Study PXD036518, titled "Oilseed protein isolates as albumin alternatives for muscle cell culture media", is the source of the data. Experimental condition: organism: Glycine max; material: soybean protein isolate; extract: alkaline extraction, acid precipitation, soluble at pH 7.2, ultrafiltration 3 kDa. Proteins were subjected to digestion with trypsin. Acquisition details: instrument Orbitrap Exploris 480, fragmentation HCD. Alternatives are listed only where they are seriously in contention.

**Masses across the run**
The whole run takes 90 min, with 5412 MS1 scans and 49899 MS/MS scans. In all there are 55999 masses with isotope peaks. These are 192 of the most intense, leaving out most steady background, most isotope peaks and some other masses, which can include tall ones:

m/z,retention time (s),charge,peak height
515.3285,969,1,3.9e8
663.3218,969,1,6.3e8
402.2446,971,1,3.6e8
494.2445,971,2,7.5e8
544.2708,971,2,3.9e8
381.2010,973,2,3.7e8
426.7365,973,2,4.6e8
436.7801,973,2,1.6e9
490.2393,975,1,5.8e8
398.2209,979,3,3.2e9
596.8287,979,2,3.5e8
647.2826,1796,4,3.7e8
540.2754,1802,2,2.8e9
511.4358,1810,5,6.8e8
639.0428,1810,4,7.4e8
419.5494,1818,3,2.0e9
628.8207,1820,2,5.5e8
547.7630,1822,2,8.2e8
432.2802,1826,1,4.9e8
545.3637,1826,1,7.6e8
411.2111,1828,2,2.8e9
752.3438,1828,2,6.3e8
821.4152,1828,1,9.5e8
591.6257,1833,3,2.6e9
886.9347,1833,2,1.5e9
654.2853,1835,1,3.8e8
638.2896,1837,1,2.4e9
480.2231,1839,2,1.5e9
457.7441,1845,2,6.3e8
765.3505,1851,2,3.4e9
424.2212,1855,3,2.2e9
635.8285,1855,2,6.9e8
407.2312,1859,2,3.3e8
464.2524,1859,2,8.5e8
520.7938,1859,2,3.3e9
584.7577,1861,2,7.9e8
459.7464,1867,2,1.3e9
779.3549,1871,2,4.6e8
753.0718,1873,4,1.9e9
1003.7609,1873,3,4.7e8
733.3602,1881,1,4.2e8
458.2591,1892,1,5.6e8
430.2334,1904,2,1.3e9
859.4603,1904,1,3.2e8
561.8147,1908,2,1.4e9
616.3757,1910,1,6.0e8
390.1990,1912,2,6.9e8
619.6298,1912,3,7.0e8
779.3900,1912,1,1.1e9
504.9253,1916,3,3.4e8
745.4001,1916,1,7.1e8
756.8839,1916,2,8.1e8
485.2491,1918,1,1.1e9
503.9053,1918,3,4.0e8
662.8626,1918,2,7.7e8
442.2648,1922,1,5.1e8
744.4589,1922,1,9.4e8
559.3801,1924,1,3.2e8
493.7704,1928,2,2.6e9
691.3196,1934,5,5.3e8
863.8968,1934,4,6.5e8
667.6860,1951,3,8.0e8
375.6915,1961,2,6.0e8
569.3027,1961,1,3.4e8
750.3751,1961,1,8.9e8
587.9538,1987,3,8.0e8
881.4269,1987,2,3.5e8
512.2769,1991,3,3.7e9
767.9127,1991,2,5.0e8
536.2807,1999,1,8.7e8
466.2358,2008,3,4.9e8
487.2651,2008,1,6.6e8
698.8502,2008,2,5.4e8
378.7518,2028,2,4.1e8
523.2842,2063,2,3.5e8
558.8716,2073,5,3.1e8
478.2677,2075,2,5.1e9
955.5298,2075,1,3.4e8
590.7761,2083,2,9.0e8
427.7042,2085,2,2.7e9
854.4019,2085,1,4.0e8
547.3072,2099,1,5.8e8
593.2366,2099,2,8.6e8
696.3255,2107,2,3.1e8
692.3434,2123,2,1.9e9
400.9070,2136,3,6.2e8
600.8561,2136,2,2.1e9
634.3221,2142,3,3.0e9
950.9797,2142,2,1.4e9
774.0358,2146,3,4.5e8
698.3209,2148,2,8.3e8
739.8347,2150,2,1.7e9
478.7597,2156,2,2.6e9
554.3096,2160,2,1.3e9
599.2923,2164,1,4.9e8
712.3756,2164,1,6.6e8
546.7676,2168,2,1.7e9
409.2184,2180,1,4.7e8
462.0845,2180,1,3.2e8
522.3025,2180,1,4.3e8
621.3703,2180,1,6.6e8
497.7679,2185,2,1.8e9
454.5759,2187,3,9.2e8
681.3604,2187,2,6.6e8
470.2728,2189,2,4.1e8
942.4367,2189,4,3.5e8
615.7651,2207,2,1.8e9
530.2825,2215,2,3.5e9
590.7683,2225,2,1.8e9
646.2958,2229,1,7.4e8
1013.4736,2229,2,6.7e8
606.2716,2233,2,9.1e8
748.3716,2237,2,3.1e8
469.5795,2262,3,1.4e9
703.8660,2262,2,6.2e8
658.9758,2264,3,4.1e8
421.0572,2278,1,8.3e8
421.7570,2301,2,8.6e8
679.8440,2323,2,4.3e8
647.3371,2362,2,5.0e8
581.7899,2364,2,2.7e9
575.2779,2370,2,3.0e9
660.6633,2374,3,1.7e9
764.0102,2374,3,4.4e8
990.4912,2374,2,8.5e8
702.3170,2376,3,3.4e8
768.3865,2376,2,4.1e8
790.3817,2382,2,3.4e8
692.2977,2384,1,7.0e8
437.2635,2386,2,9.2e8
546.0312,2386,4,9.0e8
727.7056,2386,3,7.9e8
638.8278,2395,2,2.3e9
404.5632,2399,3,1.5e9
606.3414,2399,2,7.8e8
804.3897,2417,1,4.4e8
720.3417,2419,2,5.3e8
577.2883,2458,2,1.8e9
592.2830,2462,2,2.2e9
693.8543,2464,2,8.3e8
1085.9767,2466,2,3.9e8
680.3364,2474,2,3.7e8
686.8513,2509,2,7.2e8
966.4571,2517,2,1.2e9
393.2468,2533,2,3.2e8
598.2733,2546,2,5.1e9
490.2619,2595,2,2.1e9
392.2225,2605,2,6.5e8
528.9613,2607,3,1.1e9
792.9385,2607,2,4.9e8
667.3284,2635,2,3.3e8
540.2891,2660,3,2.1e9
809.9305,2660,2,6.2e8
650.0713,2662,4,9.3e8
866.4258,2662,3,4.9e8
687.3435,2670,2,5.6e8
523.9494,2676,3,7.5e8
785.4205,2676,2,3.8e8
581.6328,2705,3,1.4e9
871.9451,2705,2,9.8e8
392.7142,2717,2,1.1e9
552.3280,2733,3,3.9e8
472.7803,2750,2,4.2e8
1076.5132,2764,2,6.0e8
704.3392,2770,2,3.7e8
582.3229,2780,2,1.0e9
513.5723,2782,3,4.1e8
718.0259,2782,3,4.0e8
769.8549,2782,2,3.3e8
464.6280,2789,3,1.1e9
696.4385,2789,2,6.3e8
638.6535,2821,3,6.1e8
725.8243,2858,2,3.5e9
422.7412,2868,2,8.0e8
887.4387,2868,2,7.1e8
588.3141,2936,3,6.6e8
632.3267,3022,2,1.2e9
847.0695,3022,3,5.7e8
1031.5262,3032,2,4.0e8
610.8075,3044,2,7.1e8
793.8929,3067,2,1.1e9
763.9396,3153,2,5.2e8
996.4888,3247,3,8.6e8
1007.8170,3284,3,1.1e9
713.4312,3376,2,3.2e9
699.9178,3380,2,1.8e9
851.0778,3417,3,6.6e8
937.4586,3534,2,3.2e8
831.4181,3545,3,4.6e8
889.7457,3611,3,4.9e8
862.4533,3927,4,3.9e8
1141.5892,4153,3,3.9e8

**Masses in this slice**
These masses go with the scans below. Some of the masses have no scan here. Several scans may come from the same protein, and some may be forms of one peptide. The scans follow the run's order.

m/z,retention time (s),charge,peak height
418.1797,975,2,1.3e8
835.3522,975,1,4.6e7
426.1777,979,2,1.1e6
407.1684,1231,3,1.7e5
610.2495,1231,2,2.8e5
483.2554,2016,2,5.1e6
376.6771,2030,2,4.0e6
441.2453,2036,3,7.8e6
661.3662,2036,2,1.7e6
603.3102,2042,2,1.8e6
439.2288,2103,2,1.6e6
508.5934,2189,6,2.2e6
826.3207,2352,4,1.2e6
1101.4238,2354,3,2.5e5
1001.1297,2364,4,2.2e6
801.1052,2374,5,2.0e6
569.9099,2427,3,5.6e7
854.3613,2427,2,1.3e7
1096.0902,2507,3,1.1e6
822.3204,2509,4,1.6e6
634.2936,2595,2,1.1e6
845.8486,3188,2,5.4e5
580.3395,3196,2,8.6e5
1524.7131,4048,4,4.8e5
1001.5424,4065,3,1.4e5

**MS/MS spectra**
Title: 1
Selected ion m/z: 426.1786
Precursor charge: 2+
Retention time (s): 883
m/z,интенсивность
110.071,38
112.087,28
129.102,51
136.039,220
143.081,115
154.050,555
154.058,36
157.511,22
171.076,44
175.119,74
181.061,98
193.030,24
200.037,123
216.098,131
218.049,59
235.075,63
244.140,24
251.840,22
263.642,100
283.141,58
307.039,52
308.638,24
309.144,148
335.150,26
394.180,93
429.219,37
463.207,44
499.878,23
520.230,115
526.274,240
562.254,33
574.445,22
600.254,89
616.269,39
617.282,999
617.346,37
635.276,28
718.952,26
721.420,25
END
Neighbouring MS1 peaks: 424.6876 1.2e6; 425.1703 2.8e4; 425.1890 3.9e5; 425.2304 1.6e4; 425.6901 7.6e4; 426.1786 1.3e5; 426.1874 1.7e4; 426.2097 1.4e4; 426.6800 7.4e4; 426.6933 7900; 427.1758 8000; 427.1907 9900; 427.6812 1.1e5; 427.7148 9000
ID: SM(+15.99)PGQC(+57.02)R
Chance of being right: 0.90
Protein: Bowman-Birk type proteinase inhibitor C-II (P01063)
Peaks accounted for: {"y1": 175.119, "y2": 335.150, "y3": 463.207, "y4": 520.230, "y5": 617.282, "y5 2+": 309.144, "b2": 235.075, "y5-NH3": 600.254, "b2-CH4SO": 171.076, "parent-CH4SO 2+": 394.180, "internal PGQ": 283.141, "imm(R-NH3)": 112.087}

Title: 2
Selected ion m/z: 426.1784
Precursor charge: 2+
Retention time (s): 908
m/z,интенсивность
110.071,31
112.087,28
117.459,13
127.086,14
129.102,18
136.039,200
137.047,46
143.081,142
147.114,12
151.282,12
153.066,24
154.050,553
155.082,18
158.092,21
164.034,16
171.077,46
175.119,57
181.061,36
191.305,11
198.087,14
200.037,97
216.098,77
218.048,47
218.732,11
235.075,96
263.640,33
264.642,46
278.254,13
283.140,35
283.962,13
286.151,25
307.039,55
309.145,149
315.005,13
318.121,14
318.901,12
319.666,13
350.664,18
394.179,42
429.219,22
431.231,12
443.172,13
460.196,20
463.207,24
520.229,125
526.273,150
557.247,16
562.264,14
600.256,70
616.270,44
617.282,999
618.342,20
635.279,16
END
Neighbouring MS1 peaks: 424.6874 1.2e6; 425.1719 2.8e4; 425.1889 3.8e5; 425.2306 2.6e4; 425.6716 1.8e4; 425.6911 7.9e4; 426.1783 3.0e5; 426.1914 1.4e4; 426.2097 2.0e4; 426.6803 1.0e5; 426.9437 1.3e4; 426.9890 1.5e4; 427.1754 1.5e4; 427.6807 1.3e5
Same precursor as scan 1 and at about the same time. Recurring here: that scan's b2, y1, y3, y4, y5 and y5 2+.
ID: SM(+15.99)PGQC(+57.02)R
Chance of being right: 0.98
Protein: Bowman-Birk type proteinase inhibitor C-II (P01063)
Peaks accounted for: {"y1": 175.119, "y3": 463.207, "y4": 520.229, "y5": 617.282, "y5 2+": 309.145, "b2": 235.075, "y1-NH3": 158.092, "y2-NH3": 318.121, "y5-NH3": 600.256, "b2-CH4SO": 171.077, "parent-CH4SO 2+": 394.179, "internal PG-CO": 127.086, "internal PG": 155.082, "internal PGQ": 283.140, "internal PGQC(+57.02)": 443.172, "imm(R-NH3)": 112.087}

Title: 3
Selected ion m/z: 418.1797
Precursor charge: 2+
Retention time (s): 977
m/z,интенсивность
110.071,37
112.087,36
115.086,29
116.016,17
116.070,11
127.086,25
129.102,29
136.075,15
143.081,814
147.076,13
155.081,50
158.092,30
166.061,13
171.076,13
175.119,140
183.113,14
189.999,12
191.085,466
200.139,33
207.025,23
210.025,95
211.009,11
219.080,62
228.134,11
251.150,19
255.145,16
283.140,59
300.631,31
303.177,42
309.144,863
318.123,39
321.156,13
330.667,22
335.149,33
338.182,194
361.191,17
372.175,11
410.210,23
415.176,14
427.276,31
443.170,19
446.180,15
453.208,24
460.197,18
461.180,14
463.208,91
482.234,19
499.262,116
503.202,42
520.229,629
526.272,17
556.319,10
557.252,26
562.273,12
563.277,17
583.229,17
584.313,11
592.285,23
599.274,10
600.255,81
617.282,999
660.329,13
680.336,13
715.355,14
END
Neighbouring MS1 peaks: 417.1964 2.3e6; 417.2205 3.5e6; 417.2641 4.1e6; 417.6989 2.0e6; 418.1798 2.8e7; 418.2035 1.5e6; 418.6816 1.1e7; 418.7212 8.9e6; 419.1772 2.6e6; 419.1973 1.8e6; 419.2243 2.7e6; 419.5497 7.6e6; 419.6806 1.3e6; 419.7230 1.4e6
Compared with scan 2, the neutral mass is about 16.00 Da lighter. The peaks in common include that scan's y1, y3, y4, y5 and y5 2+. Moved by the same mass: that scan's b2 to 219.080.
ID: SMPGQC(+57.02)R
Chance of being right: 0.99
Protein: Bowman-Birk type proteinase inhibitor C-II (P01063)
Peaks accounted for: {"y1": 175.119, "y2": 335.149, "y3": 463.208, "y4": 520.229, "y5": 617.282, "y5 2+": 309.144, "b2": 219.080, "y1-NH3": 158.092, "y2-NH3": 318.123, "y3-NH3": 446.180, "y4-NH3": 503.202, "y5-NH3": 600.255, "y5-NH3 2+": 300.631, "a2": 191.085, "internal PG-CO": 127.086, "internal PG": 155.081, "internal PGQ": 283.140, "internal PGQC(+57.02)": 443.170, "imm(R-NH3)": 112.087}

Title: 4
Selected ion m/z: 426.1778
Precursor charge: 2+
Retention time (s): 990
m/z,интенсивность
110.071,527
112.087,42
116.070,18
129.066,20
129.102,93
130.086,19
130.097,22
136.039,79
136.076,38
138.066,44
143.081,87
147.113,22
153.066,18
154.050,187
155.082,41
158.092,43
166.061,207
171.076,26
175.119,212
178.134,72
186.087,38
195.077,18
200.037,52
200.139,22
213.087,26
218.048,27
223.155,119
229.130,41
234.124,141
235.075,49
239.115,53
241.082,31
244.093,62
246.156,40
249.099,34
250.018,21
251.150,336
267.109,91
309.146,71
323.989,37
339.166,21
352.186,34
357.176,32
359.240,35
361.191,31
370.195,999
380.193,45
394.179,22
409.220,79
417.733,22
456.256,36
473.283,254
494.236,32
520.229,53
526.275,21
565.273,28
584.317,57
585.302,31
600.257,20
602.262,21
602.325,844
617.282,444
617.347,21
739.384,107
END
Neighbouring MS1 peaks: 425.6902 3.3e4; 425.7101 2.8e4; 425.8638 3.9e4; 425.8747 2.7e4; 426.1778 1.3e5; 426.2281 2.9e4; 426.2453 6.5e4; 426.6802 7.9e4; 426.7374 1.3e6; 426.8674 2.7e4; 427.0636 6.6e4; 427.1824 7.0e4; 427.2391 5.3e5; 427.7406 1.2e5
ID: SM(+15.99)PGQC(+57.02)R
Chance of being right: 0.35
Next best: another sequence or form (confidence 0.65)
Protein: Bowman-Birk type proteinase inhibitor C-II (P01063), if the peptide is right
Peaks accounted for: {"y1": 175.119, "y4": 520.229, "y5": 617.282, "y5 2+": 309.146, "b2": 235.075, "y1-NH3": 158.092, "y5-NH3": 600.257, "b2-CH4SO": 171.076, "parent-CH4SO 2+": 394.179, "imm(R-NH3)": 112.087}

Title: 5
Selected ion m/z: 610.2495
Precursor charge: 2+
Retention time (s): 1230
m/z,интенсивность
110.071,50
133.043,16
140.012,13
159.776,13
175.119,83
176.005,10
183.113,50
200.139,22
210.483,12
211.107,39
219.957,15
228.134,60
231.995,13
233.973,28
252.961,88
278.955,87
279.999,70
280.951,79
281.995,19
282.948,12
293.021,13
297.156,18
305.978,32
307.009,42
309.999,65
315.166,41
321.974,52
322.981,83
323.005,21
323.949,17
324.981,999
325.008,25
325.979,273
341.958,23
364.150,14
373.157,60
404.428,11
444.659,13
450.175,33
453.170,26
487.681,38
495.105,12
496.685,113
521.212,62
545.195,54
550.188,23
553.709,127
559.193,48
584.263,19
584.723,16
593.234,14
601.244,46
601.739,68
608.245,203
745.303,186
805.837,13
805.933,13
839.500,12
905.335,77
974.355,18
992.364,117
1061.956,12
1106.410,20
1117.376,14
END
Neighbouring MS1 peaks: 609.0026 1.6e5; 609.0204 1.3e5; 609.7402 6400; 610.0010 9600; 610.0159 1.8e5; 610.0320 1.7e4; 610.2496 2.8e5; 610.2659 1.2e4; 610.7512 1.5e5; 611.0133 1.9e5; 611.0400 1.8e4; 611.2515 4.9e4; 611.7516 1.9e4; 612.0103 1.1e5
ID: LNSC(+57.02)HSAC(+57.02)DR
Chance of being right: 0.99
Protein: Bowman-Birk type proteinase inhibitor C-II (P01063)
Peaks accounted for: {"y1": 175.119, "y3": 450.175, "y4": 521.212, "y5": 608.245, "y6": 745.303, "y6 2+": 373.157, "y7": 905.335, "y7 2+": 453.170, "y8": 992.364, "y8 2+": 496.685, "y9": 1106.410, "y9 2+": 553.709, "b2": 228.134, "b3": 315.166, "y6-H2O 2+": 364.150, "y7-NH3 2+": 444.659, "y8-H2O": 974.355, "y8-H2O 2+": 487.681, "y9-NH3 2+": 545.195, "b2-NH3": 211.107, "b3-H2O": 297.156, "a2": 200.139, "parent-H2O 2+": 601.244, "parent-NH3 2+": 601.739, "imm(H)": 110.071, "imm(C(cam))": 133.043}

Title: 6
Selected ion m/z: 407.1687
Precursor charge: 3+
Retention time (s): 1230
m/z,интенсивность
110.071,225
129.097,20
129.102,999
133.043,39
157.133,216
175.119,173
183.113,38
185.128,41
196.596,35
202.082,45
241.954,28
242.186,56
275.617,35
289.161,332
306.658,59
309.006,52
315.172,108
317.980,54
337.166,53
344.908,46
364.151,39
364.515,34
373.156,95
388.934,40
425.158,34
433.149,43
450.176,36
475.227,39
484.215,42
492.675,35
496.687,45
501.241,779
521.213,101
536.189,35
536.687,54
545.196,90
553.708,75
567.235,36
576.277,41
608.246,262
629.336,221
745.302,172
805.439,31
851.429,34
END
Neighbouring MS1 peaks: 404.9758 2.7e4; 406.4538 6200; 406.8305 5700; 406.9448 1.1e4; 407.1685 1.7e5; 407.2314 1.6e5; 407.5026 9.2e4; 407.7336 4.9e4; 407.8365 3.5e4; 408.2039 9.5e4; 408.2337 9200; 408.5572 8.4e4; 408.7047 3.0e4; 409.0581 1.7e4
Same neutral mass as scan 5, in a different charge state and at about the same time. Recurring here: that scan's y1, y3, y4, y5, y6, y6 2+, y8 2+ and y9 2+.
ID: LNSC(+57.02)HSAC(+57.02)DR
Chance of being right: 0.99
Protein: Bowman-Birk type proteinase inhibitor C-II (P01063)
Peaks accounted for: {"y1": 175.119, "y3": 450.176, "y4": 521.213, "y5": 608.246, "y6": 745.302, "y6 2+": 373.156, "y8 2+": 496.687, "y9 2+": 553.708, "y3-NH3": 433.149, "y6-H2O 2+": 364.151, "y9-NH3 2+": 545.196, "imm(H)": 110.071, "imm(C(cam))": 133.043}

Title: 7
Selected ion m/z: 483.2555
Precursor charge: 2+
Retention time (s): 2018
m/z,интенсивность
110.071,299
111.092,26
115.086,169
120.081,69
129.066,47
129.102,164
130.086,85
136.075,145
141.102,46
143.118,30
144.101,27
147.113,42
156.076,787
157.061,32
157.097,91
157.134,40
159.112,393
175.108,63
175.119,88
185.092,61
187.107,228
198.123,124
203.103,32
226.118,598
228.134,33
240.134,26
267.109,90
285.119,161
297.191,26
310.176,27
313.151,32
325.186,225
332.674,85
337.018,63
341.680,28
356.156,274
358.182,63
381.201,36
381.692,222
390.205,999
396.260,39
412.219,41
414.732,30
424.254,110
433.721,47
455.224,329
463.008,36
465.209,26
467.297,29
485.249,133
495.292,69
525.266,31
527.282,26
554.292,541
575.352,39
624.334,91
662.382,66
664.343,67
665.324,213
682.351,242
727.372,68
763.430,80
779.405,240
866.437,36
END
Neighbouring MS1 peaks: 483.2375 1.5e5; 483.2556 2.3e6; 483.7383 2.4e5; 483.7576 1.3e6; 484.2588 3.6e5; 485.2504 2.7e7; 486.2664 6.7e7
ID: VSPQVVAEH
Chance of being right: 0.99
Protein: Fructose-bisphosphate aldolase (LOC100778363, I1MB71)
Peaks accounted for: {"y1": 156.076, "y2": 285.119, "y3": 356.156, "y4": 455.224, "y5": 554.292, "y6": 682.351, "y6 2+": 341.680, "y7": 779.405, "y7 2+": 390.205, "y8": 866.437, "y8 2+": 433.721, "b2": 187.107, "b4": 412.219, "y2-H2O": 267.109, "y6-H2O": 664.343, "y6-NH3": 665.324, "y6-H2O 2+": 332.674, "y7-H2O 2+": 381.201, "y7-NH3 2+": 381.692, "a2": 159.112, "internal SP-CO": 157.097, "internal SP": 185.092, "internal PQ-CO": 198.123, "internal PQ": 226.118, "internal QV": 228.134, "internal SPQ": 313.151, "internal PQV": 325.186, "internal PQVV": 424.254, "internal PQVVA": 495.292, "internal PQVVAE": 624.334, "imm(H)": 110.071}

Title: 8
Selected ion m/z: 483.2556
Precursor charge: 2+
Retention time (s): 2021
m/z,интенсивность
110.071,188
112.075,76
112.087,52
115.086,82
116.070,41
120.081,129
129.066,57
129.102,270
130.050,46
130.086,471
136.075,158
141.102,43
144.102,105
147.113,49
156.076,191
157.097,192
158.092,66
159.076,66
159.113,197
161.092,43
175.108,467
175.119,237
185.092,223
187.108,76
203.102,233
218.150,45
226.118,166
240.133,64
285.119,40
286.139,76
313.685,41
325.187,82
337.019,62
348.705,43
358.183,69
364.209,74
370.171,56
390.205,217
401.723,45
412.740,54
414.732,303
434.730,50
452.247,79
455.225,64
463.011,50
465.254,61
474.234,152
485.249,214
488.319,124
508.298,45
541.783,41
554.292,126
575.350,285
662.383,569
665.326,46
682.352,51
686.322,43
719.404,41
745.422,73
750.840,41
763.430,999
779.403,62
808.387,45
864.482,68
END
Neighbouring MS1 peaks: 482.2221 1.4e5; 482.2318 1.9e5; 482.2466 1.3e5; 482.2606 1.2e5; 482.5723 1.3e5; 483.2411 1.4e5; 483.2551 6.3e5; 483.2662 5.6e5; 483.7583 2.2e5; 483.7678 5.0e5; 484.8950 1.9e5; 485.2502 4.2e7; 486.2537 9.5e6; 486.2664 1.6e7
Same precursor as scan 7 and at about the same time. Shared peaks include scan 7's b2, y1, y2, y4, y5, y6, y7 and y7 2+.
ID: VSPQVVAEH
Chance of being right: 0.90
Protein: Fructose-bisphosphate aldolase (LOC100778363, I1MB71)
Peaks accounted for: {"y1": 156.076, "y2": 285.119, "y4": 455.225, "y5": 554.292, "y6": 682.352, "y7": 779.403, "y7 2+": 390.205, "b2": 187.108, "y6-NH3": 665.326, "a2": 159.113, "imm(H)": 110.071}

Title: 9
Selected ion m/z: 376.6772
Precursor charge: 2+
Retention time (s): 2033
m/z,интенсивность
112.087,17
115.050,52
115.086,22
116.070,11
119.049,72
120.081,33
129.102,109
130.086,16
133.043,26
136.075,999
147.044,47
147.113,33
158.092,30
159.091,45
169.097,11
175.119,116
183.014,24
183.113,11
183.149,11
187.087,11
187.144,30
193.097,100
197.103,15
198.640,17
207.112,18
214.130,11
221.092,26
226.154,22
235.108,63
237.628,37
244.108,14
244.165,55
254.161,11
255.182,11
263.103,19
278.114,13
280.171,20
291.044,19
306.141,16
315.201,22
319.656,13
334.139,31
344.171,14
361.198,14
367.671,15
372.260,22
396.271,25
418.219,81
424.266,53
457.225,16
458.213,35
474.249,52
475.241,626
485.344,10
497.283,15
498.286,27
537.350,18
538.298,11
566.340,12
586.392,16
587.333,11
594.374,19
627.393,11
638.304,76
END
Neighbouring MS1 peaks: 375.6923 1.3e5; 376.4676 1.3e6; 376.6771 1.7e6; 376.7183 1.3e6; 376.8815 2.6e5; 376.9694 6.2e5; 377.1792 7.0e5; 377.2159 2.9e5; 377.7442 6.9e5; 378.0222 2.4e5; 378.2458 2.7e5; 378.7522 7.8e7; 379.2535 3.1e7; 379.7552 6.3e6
ID: GGYGGWR
Chance of being right: 0.95
Protein: Glycine-rich protein (LOC100781398, I1KL02)
Peaks accounted for: {"y1": 175.119, "y2": 361.198, "y3": 418.219, "y4": 475.241, "y5": 638.304, "y5 2+": 319.656, "b2": 115.050, "b3": 278.114, "y1-NH3": 158.092, "y2-NH3": 344.171, "y4-NH3": 458.213, "parent-H2O 2+": 367.671, "internal GW": 244.108, "imm(R-NH3)": 112.087, "imm(Y)": 136.075, "imm(W)": 159.091}
Likely co-fragmented peptide: YGRPLLGC(+57.02)TIKPK (4+, m/z 376.47): y1 147.113, b2 221.092, y2 244.165, y3 372.260, b4 474.249, y4 485.344, y5 586.392, b5 587.333

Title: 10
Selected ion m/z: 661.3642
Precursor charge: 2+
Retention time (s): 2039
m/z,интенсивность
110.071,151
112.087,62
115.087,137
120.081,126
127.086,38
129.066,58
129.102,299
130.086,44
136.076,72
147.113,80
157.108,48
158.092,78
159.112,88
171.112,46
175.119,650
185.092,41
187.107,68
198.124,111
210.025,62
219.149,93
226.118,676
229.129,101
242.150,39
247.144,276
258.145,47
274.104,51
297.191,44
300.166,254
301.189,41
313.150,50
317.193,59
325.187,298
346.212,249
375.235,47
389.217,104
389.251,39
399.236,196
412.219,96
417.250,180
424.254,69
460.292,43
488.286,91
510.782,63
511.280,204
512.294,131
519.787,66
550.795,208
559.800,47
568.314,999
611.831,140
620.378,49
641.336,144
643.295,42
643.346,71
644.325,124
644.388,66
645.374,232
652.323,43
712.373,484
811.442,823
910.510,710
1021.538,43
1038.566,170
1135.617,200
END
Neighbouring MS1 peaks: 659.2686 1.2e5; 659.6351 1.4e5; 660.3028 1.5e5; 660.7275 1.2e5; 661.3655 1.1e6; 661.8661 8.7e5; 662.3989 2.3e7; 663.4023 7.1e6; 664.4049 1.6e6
Against scan 8, this peptide measures about 356.22 Da heavier. Shared peaks include scan 8's b2. Moved by the same mass: scan 8's y1 to 512.294 (y4 here), y2 to 641.336 (y5 here), y4 to 811.442 (y7 here), y5 to 910.510 (y8 here), y6 to 1038.566 (y9 here).
ID: VSPQVVAEHTVR
Chance of being right: 0.99
Protein: Fructose-bisphosphate aldolase (LOC100778363, I1MB71)
Peaks accounted for: {"y1": 175.119, "y3": 375.235, "y4": 512.294, "y5": 641.336, "y6": 712.373, "y7": 811.442, "y8": 910.510, "y9": 1038.566, "y9 2+": 519.787, "y10": 1135.617, "y10 2+": 568.314, "y11 2+": 611.831, "b2": 187.107, "b4": 412.219, "y1-H2O": 157.108, "y1-NH3": 158.092, "y9-NH3": 1021.538, "y9-H2O 2+": 510.782, "y10-NH3 2+": 559.800, "a2": 159.112, "internal VA": 171.112, "internal SP": 185.092, "internal PQ-CO": 198.124, "internal PQ": 226.118, "internal SPQ": 313.150, "internal PQV": 325.187, "internal PQVV": 424.254, "imm(H)": 110.071, "imm(R-NH3)": 112.087}

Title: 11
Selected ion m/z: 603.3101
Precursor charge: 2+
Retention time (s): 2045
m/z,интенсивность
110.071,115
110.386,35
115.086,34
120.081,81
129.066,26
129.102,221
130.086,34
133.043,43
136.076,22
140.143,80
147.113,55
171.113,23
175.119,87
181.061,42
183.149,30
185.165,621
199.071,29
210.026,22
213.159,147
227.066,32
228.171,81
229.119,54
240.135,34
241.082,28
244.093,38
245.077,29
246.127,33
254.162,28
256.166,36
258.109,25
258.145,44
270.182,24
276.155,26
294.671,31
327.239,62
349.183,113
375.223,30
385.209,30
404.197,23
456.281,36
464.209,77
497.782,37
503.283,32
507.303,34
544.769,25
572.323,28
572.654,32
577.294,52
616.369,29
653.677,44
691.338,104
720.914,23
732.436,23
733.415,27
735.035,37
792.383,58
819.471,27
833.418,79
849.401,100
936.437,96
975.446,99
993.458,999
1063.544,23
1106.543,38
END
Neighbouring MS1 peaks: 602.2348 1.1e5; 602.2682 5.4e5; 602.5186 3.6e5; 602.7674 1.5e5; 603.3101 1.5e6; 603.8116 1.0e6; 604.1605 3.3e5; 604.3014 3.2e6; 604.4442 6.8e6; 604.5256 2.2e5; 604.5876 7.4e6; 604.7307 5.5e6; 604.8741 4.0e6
ID: VIGSGTNLDSSR
Chance of being right: 0.50
Next best: VLGSGTNLDSSR (confidence 0.50)
The sequence fits with Ile and with Leu.
Protein: L-lactate dehydrogenase (LOC100818856, I1J9W9)
Peaks accounted for under the best match: {"y1": 175.119, "y3": 349.183, "y4": 464.209, "y5": 577.294, "y6": 691.338, "y7": 792.383, "y8": 849.401, "y9": 936.437, "y10": 993.458, "y11": 1106.543, "b2": 213.159, "b3": 270.182, "y10-H2O": 975.446, "y11-H2O 2+": 544.769, "a2": 185.165, "internal IG": 171.113, "internal LD": 229.119, "internal IGS-H2O": 240.135, "internal IGS": 258.145}

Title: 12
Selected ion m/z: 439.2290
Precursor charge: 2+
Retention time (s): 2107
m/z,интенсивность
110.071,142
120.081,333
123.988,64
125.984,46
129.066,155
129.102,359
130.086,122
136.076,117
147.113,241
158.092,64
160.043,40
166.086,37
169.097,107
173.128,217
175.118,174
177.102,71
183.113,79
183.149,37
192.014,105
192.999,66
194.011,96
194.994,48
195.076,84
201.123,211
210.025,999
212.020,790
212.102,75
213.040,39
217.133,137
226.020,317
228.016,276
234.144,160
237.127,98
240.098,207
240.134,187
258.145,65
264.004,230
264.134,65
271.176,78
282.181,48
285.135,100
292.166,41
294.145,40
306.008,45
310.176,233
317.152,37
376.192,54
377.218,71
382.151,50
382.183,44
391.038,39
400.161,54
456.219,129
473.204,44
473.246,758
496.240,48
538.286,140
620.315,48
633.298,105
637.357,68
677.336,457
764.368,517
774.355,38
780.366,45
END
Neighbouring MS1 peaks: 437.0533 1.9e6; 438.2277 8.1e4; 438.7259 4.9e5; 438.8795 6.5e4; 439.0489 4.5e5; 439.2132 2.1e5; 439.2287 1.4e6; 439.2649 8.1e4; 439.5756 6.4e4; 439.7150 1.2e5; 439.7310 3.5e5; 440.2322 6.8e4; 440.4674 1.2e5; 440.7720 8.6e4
ID: LSGFPSNR
Chance of being right: 0.95
Protein: L-lactate dehydrogenase (LOC100818856, I1J9W9)
Peaks accounted for: {"y1": 175.118, "y3": 376.192, "y4": 473.246, "y4 2+": 237.127, "y5": 620.315, "y6": 677.336, "y7": 764.368, "b2": 201.123, "b3": 258.145, "y1-NH3": 158.092, "y4-NH3": 456.219, "b2-H2O": 183.113, "b3-H2O": 240.134, "a2": 173.128, "imm(F)": 120.081}

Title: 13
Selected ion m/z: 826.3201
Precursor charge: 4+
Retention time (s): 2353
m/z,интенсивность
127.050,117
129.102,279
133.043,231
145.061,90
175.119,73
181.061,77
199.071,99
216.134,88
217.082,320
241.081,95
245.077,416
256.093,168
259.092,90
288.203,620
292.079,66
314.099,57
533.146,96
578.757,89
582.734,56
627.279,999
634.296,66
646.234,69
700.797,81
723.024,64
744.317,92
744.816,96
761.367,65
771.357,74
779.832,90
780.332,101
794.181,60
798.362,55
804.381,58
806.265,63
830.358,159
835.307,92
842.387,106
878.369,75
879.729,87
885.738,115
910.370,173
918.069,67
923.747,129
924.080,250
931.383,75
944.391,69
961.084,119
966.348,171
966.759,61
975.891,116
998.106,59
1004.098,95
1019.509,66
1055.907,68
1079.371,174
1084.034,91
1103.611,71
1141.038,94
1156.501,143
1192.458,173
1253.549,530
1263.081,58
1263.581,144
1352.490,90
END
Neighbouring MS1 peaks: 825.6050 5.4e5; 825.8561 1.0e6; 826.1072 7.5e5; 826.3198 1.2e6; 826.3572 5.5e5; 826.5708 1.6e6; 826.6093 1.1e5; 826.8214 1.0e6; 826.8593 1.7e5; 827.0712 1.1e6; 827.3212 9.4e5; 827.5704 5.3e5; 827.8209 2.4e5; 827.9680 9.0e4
ID: DESSKPC(+57.02)C(+57.02)DLC(+57.02)MC(+57.02)TASM(+15.99)PPQC(+57.02)HC(+57.02)ADIR
Chance of being right: 0.99
Protein: Bowman-Birk type proteinase inhibitor C-II (P01063)
Peaks accounted for: {"y1": 175.119, "y2": 288.203, "y5": 634.296, "y6": 771.357, "y7": 931.383, "y9": 1156.501, "y9 2+": 578.757, "y10": 1253.549, "y10 2+": 627.279, "y11 2+": 700.797, "y12 2+": 744.317, "y13 2+": 779.832, "y14 2+": 830.358, "y15 2+": 910.370, "y16 2+": 975.891, "y17 2+": 1055.907, "b2": 245.077, "b9": 1079.371, "b10": 1192.458, "b11": 1352.490, "y15-CH4SO 2+": 878.369, "b3-H2O": 314.099, "a2": 217.082, "internal SK": 216.134, "internal C(+57.02)M": 292.079, "internal PC(+57.02)C(+57.02)D": 533.146, "internal PC(+57.02)C(+57.02)DL": 646.234, "internal PC(+57.02)C(+57.02)DLC(+57.02)": 806.265, "imm(C(cam))": 133.043, "y12 2+ isotope": 744.816, "y13 2+ isotope": 780.332}

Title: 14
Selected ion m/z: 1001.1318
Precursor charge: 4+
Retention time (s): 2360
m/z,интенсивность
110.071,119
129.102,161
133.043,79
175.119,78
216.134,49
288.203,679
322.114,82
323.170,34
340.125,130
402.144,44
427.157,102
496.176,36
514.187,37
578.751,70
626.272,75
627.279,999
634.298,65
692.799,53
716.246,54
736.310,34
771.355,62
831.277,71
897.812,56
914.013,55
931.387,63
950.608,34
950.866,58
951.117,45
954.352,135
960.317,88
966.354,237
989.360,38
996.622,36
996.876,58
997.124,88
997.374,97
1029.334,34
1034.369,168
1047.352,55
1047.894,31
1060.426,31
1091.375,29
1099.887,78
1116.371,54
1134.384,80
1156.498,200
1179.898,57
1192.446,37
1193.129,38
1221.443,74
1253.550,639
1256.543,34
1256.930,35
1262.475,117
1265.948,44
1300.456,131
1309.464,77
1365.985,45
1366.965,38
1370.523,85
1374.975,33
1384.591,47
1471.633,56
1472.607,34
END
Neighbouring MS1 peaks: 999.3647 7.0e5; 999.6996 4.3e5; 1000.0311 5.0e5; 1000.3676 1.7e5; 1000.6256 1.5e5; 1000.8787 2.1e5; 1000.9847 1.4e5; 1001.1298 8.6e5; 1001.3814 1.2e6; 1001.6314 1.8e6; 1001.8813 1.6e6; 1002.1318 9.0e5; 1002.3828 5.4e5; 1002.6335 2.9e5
Against scan 13, the neutral mass is about 699.25 Da heavier. Recurring here: scan 13's y2, y5, y6, y7, y9, y9 2+, y10 and y10 2+.
ID: SDHSSSDDESSKPC(+57.02)C(+57.02)DLC(+57.02)MC(+57.02)TASMPPQC(+57.02)HC(+57.02)ADIR
Chance of being right: 0.99
Protein: Bowman-Birk type proteinase inhibitor C-II (P01063)
Peaks accounted for: {"y1": 175.119, "y2": 288.203, "y5": 634.298, "y6": 771.355, "y7": 931.387, "y9": 1156.498, "y9 2+": 578.751, "y10": 1253.550, "y10 2+": 627.279, "y11": 1384.591, "y11 2+": 692.799, "y12": 1471.633, "y12 2+": 736.310, "y22 2+": 1370.523, "y22 3+": 914.013, "y30 3+": 1192.446, "b3": 340.125, "b4": 427.157, "b5": 514.187, "b7": 716.246, "b8": 831.277, "b9": 960.317, "b10": 1047.352, "b11": 1134.384, "b12": 1262.475, "b16 2+": 897.812, "b17 2+": 954.352, "b18 2+": 1034.369, "b19 2+": 1099.887, "b20 2+": 1179.898, "b22 2+": 1265.948, "b23 2+": 1309.464, "b24 2+": 1374.975, "b3-H2O": 322.114, "b5-H2O": 496.176, "b10-H2O": 1029.334, "b11-H2O": 1116.371, "b19-NH3 2+": 1091.375, "b22-H2O 2+": 1256.930, "b23-H2O 2+": 1300.456, "b24-H2O 2+": 1365.985, "parent-H2O 4+": 996.622, "parent-NH3 4+": 996.876, "internal SK": 216.134, "internal PPQ": 323.170, "imm(H)": 110.071, "imm(C(cam))": 133.043, "parent-NH3 4+ isotope": 997.124, "parent-NH3 4+ 2nd isotope": 997.374}

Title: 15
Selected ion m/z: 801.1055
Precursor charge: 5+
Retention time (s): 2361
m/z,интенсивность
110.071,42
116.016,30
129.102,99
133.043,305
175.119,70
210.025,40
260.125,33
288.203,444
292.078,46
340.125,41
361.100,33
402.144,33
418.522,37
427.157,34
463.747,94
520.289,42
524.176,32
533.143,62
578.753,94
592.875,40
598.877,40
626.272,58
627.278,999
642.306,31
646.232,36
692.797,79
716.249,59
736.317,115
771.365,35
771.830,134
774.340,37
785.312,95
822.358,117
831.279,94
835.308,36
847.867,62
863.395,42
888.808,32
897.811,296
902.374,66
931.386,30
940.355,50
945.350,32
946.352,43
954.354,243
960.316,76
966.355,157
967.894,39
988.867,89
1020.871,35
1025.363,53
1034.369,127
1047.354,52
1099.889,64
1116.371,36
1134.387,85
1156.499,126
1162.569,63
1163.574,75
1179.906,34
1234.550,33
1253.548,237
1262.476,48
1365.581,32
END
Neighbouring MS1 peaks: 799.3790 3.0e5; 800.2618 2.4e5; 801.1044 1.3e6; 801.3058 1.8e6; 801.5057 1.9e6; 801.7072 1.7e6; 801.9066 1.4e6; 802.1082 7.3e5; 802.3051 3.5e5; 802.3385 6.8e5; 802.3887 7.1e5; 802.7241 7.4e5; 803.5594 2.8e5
Same neutral mass as scan 14, in a different charge state and at about the same time. The peaks in common include that scan's y2, y7, y9, y9 2+, y10, y10 2+, y11 2+ and y12 2+.
ID: SDHSSSDDESSKPC(+57.02)C(+57.02)DLC(+57.02)MC(+57.02)TASMPPQC(+57.02)HC(+57.02)ADIR
Chance of being right: 0.99
Protein: Bowman-Birk type proteinase inhibitor C-II (P01063)
Peaks accounted for: {"y1": 175.119, "y2": 288.203, "y7": 931.386, "y9": 1156.499, "y9 2+": 578.753, "y10": 1253.548, "y10 2+": 627.278, "y10 3+": 418.522, "y11 2+": 692.797, "y12 2+": 736.317, "y13 2+": 771.830, "y14 2+": 822.358, "y15 2+": 902.374, "y16 2+": 967.894, "b3": 340.125, "b4": 427.157, "b7": 716.249, "b8": 831.279, "b9": 960.316, "b10": 1047.354, "b10 2+": 524.176, "b11": 1134.387, "b12": 1262.476, "b16 2+": 897.811, "b16 3+": 598.877, "b17 2+": 954.354, "b18 2+": 1034.369, "b19 2+": 1099.889, "b20 2+": 1179.906, "b11-H2O": 1116.371, "b16-H2O 2+": 888.808, "b17-H2O 2+": 945.350, "b18-H2O 2+": 1025.363, "internal TAS": 260.125, "internal C(+57.02)M": 292.078, "internal PC(+57.02)C(+57.02)DL": 646.232, "imm(H)": 110.071, "imm(C(cam))": 133.043}

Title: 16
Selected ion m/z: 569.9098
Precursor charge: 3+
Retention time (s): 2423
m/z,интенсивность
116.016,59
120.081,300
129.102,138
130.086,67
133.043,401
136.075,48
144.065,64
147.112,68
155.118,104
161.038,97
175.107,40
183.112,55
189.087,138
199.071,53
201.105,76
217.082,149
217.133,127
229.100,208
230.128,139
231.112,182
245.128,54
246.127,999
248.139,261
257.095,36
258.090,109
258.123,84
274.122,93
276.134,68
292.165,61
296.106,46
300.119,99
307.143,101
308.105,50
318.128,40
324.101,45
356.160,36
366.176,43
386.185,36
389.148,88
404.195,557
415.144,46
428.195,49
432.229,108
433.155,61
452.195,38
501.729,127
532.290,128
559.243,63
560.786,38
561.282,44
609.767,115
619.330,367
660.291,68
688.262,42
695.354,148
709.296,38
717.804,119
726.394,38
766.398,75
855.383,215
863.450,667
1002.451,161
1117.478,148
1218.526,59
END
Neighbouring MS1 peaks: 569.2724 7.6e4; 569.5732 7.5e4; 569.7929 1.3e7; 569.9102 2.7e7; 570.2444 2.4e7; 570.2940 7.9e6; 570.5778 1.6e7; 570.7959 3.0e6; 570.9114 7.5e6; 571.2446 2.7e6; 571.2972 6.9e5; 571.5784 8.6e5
ID: C(+57.02)LDTTDFC(+57.02)YKPC(+57.02)K
Chance of being right: 0.99
Protein: Bowman-Birk type proteinase inhibitor C-II (P01063)
Peaks accounted for: {"y1": 147.112, "y2": 307.143, "y3": 404.195, "y4": 532.290, "y5": 695.354, "y6": 855.383, "y6 2+": 428.195, "y7": 1002.451, "y7 2+": 501.729, "y8": 1117.478, "y8 2+": 559.243, "y9": 1218.526, "y9 2+": 609.767, "y10 2+": 660.291, "y11 2+": 717.804, "b2": 274.122, "b3": 389.148, "y1-H2O": 129.102, "y1-NH3": 130.086, "y3-H2O": 386.185, "y11-NH3 2+": 709.296, "b6-H2O": 688.262, "a1": 133.043, "a2": 246.127, "internal DT-CO": 189.087, "internal DT-H2O": 199.071, "internal DT": 217.082, "internal PC(+57.02)": 258.090, "internal YK": 292.165, "internal C(+57.02)Y-CO": 296.106, "internal DTT-H2O": 300.119, "internal FC(+57.02)": 308.105, "internal DTT": 318.128, "internal C(+57.02)Y": 324.101, "internal DTTD": 433.155, "internal C(+57.02)YK": 452.195, "imm(F)": 120.081, "imm(Y)": 136.075}

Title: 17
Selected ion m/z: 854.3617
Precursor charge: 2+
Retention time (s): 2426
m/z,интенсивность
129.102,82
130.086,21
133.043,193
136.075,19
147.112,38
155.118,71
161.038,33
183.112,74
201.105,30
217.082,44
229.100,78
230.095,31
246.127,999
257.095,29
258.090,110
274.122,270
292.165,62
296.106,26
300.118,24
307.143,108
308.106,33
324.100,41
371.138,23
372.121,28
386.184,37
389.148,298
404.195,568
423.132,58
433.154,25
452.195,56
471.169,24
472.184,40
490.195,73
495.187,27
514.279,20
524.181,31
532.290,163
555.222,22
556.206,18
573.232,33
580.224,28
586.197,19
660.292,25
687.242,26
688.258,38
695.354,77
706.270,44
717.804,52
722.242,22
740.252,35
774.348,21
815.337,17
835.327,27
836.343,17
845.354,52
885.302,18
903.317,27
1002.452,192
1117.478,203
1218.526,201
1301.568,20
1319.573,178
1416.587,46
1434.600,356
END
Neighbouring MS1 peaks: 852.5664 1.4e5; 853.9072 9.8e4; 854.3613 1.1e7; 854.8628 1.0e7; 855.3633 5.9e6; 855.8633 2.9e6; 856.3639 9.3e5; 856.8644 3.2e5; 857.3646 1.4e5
Same neutral mass as scan 16, in a different charge state and at about the same time. Shared peaks include scan 16's y3, y4, y5, y7, y8, y9, y10 2+ and y11 2+.
ID: C(+57.02)LDTTDFC(+57.02)YKPC(+57.02)K
Chance of being right: 0.99
Protein: Bowman-Birk type proteinase inhibitor C-II (P01063)
Peaks accounted for: {"y1": 147.112, "y2": 307.143, "y3": 404.195, "y4": 532.290, "y5": 695.354, "y7": 1002.452, "y8": 1117.478, "y9": 1218.526, "y10": 1319.573, "y10 2+": 660.292, "y11": 1434.600, "y11 2+": 717.804, "y12 2+": 774.348, "b2": 274.122, "b3": 389.148, "b4": 490.195, "b6": 706.270, "y1-H2O": 129.102, "y1-NH3": 130.086, "y3-H2O": 386.184, "y4-H2O": 514.279, "y10-H2O": 1301.568, "y11-H2O": 1416.587, "b3-H2O": 371.138, "b4-H2O": 472.184, "b5-H2O": 573.232, "b6-H2O": 688.258, "b7-H2O": 835.327, "a1": 133.043, "a2": 246.127, "parent-H2O 2+": 845.354, "internal DT": 217.082, "internal PC(+57.02)-CO": 230.095, "internal PC(+57.02)": 258.090, "internal YK": 292.165, "internal C(+57.02)Y-CO": 296.106, "internal FC(+57.02)": 308.106, "internal C(+57.02)Y": 324.100, "internal DFC(+57.02)": 423.132, "internal DTTD": 433.154, "internal C(+57.02)YK": 452.195, "internal FC(+57.02)Y": 471.169, "internal TDFC(+57.02)": 524.181, "internal DFC(+57.02)Y": 586.197, "imm(Y)": 136.075}

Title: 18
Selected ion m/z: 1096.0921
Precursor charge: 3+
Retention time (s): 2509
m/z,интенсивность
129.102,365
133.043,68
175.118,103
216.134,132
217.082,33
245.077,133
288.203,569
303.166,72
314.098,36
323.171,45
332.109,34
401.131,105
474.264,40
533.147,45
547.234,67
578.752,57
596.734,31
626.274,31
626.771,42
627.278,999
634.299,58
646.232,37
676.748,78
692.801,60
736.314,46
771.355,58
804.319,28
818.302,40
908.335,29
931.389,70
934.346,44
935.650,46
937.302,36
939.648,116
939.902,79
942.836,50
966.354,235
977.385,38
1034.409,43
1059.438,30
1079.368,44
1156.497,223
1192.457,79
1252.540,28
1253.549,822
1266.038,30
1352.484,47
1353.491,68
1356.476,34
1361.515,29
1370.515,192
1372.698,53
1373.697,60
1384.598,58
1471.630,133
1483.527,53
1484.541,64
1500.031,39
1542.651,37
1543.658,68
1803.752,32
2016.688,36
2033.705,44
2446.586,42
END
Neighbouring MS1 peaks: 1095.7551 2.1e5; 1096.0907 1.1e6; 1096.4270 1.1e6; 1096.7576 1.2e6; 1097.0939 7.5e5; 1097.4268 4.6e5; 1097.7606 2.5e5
Compared with scan 13, this peptide measures about 16.00 Da lighter. Recurring here: scan 13's y2, y5, y6, y7, y9, y9 2+, y10 and y10 2+. Shifted by that mass, divided by the ion's charge: that scan's y11 2+ to 692.801, y12 2+ to 736.314.
ID: DESSKPC(+57.02)C(+57.02)DLC(+57.02)MC(+57.02)TASMPPQC(+57.02)HC(+57.02)ADIR
Chance of being right: 0.99
Protein: Bowman-Birk type proteinase inhibitor C-II (P01063)
Peaks accounted for: {"y1": 175.118, "y2": 288.203, "y4": 474.264, "y5": 634.299, "y6": 771.355, "y7": 931.389, "y8": 1059.438, "y9": 1156.497, "y9 2+": 578.752, "y10": 1253.549, "y10 2+": 627.278, "y11": 1384.598, "y11 2+": 692.801, "y12": 1471.630, "y12 2+": 736.314, "y13": 1542.651, "y15": 1803.752, "y22 2+": 1370.515, "b2": 245.077, "b3": 332.109, "b5": 547.234, "b7": 804.319, "b9": 1079.368, "b10": 1192.457, "b10 2+": 596.734, "b11": 1352.484, "b11 2+": 676.748, "b12": 1483.527, "b15 2+": 908.335, "b17": 2033.705, "b25 2+": 1500.031, "y22-H2O 2+": 1361.515, "b3-H2O": 314.098, "b4-H2O": 401.131, "b6-H2O": 626.274, "b16-H2O 2+": 942.836, "b17-NH3": 2016.688, "a2": 217.082, "internal SK": 216.134, "internal SSK": 303.166, "internal PPQ": 323.171, "internal PC(+57.02)C(+57.02)D": 533.147, "internal PC(+57.02)C(+57.02)DL": 646.232, "imm(C(cam))": 133.043, "b11 isotope": 1353.491, "b12 isotope": 1484.541, "y13 isotope": 1543.658}

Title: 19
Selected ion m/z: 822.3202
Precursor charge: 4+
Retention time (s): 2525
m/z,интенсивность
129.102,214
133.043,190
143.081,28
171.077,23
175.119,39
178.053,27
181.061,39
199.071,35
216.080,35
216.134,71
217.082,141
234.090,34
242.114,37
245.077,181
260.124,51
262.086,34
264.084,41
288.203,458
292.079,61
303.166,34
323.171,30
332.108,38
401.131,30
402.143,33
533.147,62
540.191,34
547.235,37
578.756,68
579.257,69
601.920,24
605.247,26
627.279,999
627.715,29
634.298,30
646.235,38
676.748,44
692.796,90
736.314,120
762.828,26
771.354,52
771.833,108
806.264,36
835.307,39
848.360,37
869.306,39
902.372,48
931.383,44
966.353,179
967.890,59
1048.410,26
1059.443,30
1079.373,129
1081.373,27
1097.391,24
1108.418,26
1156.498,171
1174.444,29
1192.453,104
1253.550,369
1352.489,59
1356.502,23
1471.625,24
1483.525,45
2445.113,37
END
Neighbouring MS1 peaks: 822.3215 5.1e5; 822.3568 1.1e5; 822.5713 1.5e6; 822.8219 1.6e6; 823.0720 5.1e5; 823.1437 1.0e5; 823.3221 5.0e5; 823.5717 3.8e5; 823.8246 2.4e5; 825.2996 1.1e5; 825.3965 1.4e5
The same neutral mass as scan 18, at another charge and at about the same time. Shared peaks include that scan's y8, y9, y9 2+, y10, y10 2+, y11 2+, y12 and y12 2+.
ID: DESSKPC(+57.02)C(+57.02)DLC(+57.02)MC(+57.02)TASMPPQC(+57.02)HC(+57.02)ADIR
Chance of being right: 0.99
Protein: Bowman-Birk type proteinase inhibitor C-II (P01063)
Peaks accounted for: {"y1": 175.119, "y2": 288.203, "y5": 634.298, "y6": 771.354, "y7": 931.383, "y8": 1059.443, "y9": 1156.498, "y9 2+": 578.756, "y10": 1253.550, "y10 2+": 627.279, "y11 2+": 692.796, "y12": 1471.625, "y12 2+": 736.314, "y13 2+": 771.833, "y15 2+": 902.372, "y15 3+": 601.920, "y16 2+": 967.890, "b2": 245.077, "b3": 332.108, "b5": 547.235, "b9": 1079.373, "b9 2+": 540.191, "b10": 1192.453, "b11": 1352.489, "b11 2+": 676.748, "b12": 1483.525, "y13-H2O 2+": 762.828, "b4-H2O": 401.131, "b10-H2O": 1174.444, "a2": 217.082, "internal SK": 216.134, "internal C(+57.02)T-CO": 234.090, "internal TAS-H2O": 242.114, "internal TAS": 260.124, "internal C(+57.02)T": 262.086, "internal C(+57.02)M-CO": 264.084, "internal C(+57.02)M": 292.079, "internal SSK": 303.166, "internal PPQ": 323.171, "internal PC(+57.02)C(+57.02)D": 533.147, "internal PC(+57.02)C(+57.02)DL": 646.235, "internal PC(+57.02)C(+57.02)DLC(+57.02)": 806.264, "imm(C(cam))": 133.043, "y9 2+ isotope": 579.257}

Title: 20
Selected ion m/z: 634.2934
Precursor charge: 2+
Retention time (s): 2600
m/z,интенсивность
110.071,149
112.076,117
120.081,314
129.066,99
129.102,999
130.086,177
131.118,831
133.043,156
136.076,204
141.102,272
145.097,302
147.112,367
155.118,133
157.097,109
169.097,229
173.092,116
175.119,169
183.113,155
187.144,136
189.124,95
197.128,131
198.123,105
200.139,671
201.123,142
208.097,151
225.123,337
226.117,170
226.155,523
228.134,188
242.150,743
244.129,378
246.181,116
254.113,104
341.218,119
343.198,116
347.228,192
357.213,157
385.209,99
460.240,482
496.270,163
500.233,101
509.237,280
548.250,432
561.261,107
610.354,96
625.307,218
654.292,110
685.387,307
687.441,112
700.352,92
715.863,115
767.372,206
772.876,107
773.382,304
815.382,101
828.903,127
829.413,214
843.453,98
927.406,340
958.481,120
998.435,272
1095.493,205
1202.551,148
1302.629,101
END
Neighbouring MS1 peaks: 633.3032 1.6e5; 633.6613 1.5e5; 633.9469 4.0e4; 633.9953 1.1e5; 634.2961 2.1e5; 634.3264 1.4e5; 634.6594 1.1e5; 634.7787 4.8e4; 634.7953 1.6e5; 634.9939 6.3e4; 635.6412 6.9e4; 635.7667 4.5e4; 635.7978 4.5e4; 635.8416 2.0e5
ID: TAPAC(+57.02)LC(+57.02)EAFK
Chance of being right: 0.95
Protein: Bifunctional inhibitor/plant lipid transfer protein/seed storage helical domain-containing protein (LOC100810408, I1K2Q8)
Peaks accounted for: {"y1": 147.112, "y5": 654.292, "y6": 767.372, "y7": 927.406, "y8": 998.435, "y9": 1095.493, "y9 2+": 548.250, "b2": 173.092, "y1-H2O": 129.102, "y1-NH3": 130.086, "a2": 145.097, "a3": 242.150, "imm(F)": 120.081, "imm(C(cam))": 133.043}

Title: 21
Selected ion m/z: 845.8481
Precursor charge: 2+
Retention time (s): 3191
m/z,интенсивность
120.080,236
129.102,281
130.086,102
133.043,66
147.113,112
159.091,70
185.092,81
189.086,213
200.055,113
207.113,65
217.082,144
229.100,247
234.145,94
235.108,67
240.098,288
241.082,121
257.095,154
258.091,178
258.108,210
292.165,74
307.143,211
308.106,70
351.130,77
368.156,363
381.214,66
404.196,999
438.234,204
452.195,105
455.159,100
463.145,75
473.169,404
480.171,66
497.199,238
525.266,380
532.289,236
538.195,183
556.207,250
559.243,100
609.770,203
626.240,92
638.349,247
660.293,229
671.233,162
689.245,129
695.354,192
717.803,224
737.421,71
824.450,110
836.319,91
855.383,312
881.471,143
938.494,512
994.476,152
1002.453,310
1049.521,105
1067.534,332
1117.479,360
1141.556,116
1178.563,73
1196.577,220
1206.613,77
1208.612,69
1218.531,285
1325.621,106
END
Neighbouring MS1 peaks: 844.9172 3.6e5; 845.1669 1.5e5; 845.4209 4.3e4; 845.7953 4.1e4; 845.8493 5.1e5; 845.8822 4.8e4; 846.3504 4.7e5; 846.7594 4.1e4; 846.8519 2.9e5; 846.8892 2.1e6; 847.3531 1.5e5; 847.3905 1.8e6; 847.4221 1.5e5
Compared with scan 16, this peptide measures about 17.03 Da lighter. Recurring here: scan 16's y6, y7, y8, y8 2+, y9, y9 2+, y10 2+ and y11 2+. Moved by the same mass: that scan's b2 to 257.095.
ID: C(+39.99)LDTTDFC(+57.02)YKPC(+57.02)K
Chance of being right: 0.75
Next best: another sequence or form (confidence 0.25)
Protein: Bowman-Birk type proteinase inhibitor C-II (P01063), if the peptide is right
Peaks accounted for: {"y1": 147.113, "y2": 307.143, "y3": 404.196, "y4": 532.289, "y5": 695.354, "y6": 855.383, "y7": 1002.453, "y8": 1117.479, "y8 2+": 559.243, "y9": 1218.531, "y9 2+": 609.770, "y10 2+": 660.293, "y11 2+": 717.803, "b2": 257.095, "b4": 473.169, "b6": 689.245, "b7": 836.319, "y1-H2O": 129.102, "y1-NH3": 130.086, "b4-H2O": 455.159, "b5-H2O": 556.207, "b6-H2O": 671.233, "a2": 229.100, "internal DT-CO": 189.086, "internal DT": 217.082, "internal PC(+57.02)": 258.091, "internal YK": 292.165, "internal FC(+57.02)": 308.106, "internal C(+57.02)YK": 452.195, "imm(F)": 120.080, "imm(C(cam))": 133.043}

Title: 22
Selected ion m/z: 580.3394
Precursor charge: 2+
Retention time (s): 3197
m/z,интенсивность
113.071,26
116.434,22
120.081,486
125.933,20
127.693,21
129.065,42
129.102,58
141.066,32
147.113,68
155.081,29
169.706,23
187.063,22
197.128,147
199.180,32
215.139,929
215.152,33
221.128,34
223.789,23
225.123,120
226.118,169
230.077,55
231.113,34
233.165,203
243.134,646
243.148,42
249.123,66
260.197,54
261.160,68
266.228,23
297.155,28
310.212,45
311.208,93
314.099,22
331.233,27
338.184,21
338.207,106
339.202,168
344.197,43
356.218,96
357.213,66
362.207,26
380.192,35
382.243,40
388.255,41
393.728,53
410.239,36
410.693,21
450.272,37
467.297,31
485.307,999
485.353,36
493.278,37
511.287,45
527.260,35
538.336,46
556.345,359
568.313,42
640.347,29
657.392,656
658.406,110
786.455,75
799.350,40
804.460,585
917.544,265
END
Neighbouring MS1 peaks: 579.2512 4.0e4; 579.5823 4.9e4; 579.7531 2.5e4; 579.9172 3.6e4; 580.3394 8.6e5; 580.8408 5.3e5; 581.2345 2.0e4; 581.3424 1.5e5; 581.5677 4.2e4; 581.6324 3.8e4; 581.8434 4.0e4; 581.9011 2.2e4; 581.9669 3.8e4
ID: ELLFTAPGALK
Chance of being right: 0.99
Protein: Fructose-bisphosphate aldolase (LOC100778363, I1MB71)
Peaks accounted for: {"y1": 147.113, "y2": 260.197, "y3": 331.233, "y4": 388.255, "y5": 485.307, "y6": 556.345, "y7": 657.392, "y8": 804.460, "y9": 917.544, "b2": 243.134, "b3": 356.218, "y1-H2O": 129.102, "y8-H2O": 786.455, "y8-H2O 2+": 393.728, "y9-H2O 2+": 450.272, "b2-H2O": 225.123, "b3-H2O": 338.207, "a2": 215.139, "internal GA": 129.065, "internal PG": 155.081, "internal FT-CO": 221.128, "internal APG": 226.118, "internal FT-H2O": 231.113, "internal LF-CO": 233.165, "internal FT": 249.123, "internal LF": 261.160, "internal APGA": 297.155, "internal PGAL": 339.202, "internal LFT-H2O": 344.197, "internal LFT": 362.207, "imm(F)": 120.081}

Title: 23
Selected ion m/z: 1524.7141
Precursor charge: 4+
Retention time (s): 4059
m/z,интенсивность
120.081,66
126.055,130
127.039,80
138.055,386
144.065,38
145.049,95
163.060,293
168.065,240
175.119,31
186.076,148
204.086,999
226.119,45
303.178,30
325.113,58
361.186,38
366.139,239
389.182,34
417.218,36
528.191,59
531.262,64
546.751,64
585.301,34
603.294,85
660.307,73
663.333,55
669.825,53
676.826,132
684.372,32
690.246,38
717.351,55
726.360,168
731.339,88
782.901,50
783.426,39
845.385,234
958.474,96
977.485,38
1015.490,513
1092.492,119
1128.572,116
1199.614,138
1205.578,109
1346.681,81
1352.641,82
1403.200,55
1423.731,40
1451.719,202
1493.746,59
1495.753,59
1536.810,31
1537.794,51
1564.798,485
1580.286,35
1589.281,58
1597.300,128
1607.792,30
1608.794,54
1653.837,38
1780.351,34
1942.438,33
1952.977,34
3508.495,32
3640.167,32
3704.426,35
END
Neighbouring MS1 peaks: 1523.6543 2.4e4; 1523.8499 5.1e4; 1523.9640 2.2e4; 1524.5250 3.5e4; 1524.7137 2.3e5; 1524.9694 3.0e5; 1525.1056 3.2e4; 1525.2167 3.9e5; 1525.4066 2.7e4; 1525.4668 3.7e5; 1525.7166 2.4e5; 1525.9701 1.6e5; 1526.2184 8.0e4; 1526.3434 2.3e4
ID: no reliable match

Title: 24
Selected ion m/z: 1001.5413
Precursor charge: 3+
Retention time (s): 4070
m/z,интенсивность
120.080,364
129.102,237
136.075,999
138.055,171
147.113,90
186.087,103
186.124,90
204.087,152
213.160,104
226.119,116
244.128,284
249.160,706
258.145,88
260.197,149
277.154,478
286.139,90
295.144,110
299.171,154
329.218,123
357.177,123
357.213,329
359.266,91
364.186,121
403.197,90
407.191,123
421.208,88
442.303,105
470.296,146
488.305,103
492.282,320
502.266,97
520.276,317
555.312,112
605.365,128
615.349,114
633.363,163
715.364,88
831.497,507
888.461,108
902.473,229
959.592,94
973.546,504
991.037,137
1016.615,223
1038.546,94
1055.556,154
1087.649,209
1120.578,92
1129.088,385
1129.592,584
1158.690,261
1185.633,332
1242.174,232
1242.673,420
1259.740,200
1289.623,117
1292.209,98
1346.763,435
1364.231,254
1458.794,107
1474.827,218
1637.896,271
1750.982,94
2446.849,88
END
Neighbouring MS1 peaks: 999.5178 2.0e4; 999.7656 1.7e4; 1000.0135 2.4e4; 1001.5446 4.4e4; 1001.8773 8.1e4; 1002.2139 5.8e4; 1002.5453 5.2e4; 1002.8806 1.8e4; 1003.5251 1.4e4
ID: YLSGVILFEETLYQSTAAGKPFVEVLK
Chance of being right: 0.99
Protein: Fructose-bisphosphate aldolase (LOC100778363, I1MB71)
Peaks accounted for: {"y1": 147.113, "y2": 260.197, "y3": 359.266, "y4": 488.305, "y7": 831.497, "y8": 959.592, "y9": 1016.615, "y10": 1087.649, "y11": 1158.690, "y12": 1259.740, "y13": 1346.763, "y14": 1474.827, "y15": 1637.896, "y16": 1750.982, "y18 2+": 991.037, "y19 2+": 1055.556, "y20 2+": 1129.088, "y21 2+": 1185.633, "y22 2+": 1242.174, "b2": 277.154, "b3": 364.186, "b4": 421.208, "b5": 520.276, "b6": 633.363, "y1-H2O": 129.102, "y4-H2O": 470.296, "y20-NH3 2+": 1120.578, "b4-H2O": 403.197, "b5-H2O": 502.266, "b6-H2O": 615.349, "a2": 249.160, "a5": 492.282, "a6": 605.365, "internal GK": 186.124, "internal VI": 213.160, "internal SGV-H2O": 226.119, "internal SGV": 244.128, "internal LSG": 258.145, "internal LSGV": 357.213, "imm(F)": 120.080, "imm(Y)": 136.075, "y20 2+ isotope": 1129.592, "y22 2+ isotope": 1242.673}

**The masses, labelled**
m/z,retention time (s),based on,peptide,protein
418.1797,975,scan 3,SMPGQC(+57.02)R,Bowman-Birk type proteinase inhibitor C-II (P01063)
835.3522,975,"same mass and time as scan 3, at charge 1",SMPGQC(+57.02)R,Bowman-Birk type proteinase inhibitor C-II (P01063)
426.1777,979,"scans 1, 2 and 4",SM(+15.99)PGQC(+57.02)R,Bowman-Birk type proteinase inhibitor C-II (P01063)
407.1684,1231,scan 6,LNSC(+57.02)HSAC(+57.02)DR,Bowman-Birk type proteinase inhibitor C-II (P01063)
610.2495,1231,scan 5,LNSC(+57.02)HSAC(+57.02)DR,Bowman-Birk type proteinase inhibitor C-II (P01063)
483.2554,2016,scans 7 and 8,VSPQVVAEH,Fructose-bisphosphate aldolase (I1MB71)
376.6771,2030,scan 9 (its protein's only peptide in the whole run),GGYGGWR,Glycine-rich protein (I1KL02) (rests on one peptide)
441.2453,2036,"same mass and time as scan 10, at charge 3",VSPQVVAEHTVR,Fructose-bisphosphate aldolase (I1MB71)
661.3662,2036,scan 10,VSPQVVAEHTVR,Fructose-bisphosphate aldolase (I1MB71)
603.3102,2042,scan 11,VIGSGTNLDSSR (I or L uncertain),L-lactate dehydrogenase (I1J9W9)
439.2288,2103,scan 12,LSGFPSNR,L-lactate dehydrogenase (I1J9W9)
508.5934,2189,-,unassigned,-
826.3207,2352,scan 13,DESSKPC(+57.02)C(+57.02)DLC(+57.02)MC(+57.02)TASM(+15.99)PPQC(+57.02)HC(+57.02)ADIR,Bowman-Birk type proteinase inhibitor C-II (P01063)
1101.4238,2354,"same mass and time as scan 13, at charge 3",DESSKPC(+57.02)C(+57.02)DLC(+57.02)MC(+57.02)TASM(+15.99)PPQC(+57.02)HC(+57.02)ADIR,Bowman-Birk type proteinase inhibitor C-II (P01063)
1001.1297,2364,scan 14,SDHSSSDDESSKPC(+57.02)C(+57.02)DLC(+57.02)MC(+57.02)TASMPPQC(+57.02)HC(+57.02)ADIR,Bowman-Birk type proteinase inhibitor C-II (P01063)
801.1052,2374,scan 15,SDHSSSDDESSKPC(+57.02)C(+57.02)DLC(+57.02)MC(+57.02)TASMPPQC(+57.02)HC(+57.02)ADIR,Bowman-Birk type proteinase inhibitor C-II (P01063)
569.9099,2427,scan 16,C(+57.02)LDTTDFC(+57.02)YKPC(+57.02)K,Bowman-Birk type proteinase inhibitor C-II (P01063)
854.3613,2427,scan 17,C(+57.02)LDTTDFC(+57.02)YKPC(+57.02)K,Bowman-Birk type proteinase inhibitor C-II (P01063)
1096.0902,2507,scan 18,DESSKPC(+57.02)C(+57.02)DLC(+57.02)MC(+57.02)TASMPPQC(+57.02)HC(+57.02)ADIR,Bowman-Birk type proteinase inhibitor C-II (P01063)
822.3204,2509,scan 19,DESSKPC(+57.02)C(+57.02)DLC(+57.02)MC(+57.02)TASMPPQC(+57.02)HC(+57.02)ADIR,Bowman-Birk type proteinase inhibitor C-II (P01063)
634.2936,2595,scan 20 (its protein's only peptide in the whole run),TAPAC(+57.02)LC(+57.02)EAFK,Bifunctional inhibitor/plant lipid transfer protein/seed storage helical domain-containing protein (I1K2Q8) (rests on one peptide)
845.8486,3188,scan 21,C(+39.99)LDTTDFC(+57.02)YKPC(+57.02)K (uncertain),"Bowman-Birk type proteinase inhibitor C-II (P01063), if the peptide is right"
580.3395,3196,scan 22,ELLFTAPGALK,Fructose-bisphosphate aldolase (I1MB71)
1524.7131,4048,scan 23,unassigned,-
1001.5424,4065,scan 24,YLSGVILFEETLYQSTAAGKPFVEVLK,Fructose-bisphosphate aldolase (I1MB71)

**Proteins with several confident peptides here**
- Scans 1, 2, 3, 5, 6, 13, 14, 15, 16, 17, 18 and 19: 5 peptides of Bowman-Birk type proteinase inhibitor C-II (P01063). These scans cover residues 8-51 and 57-76 of its 83 residues. Scans 4 and 21 may belong here too.
- Scans 7, 8, 10, 22 and 24: 4 peptides of Fructose-bisphosphate aldolase (LOC100778363, I1MB71). These scans cover residues 57-94 and 238-249 of its 358 residues.
- Scans 11 and 12: 2 peptides of L-lactate dehydrogenase (LOC100818856, I1J9W9). These scans cover residues 169-188 of its 352 residues.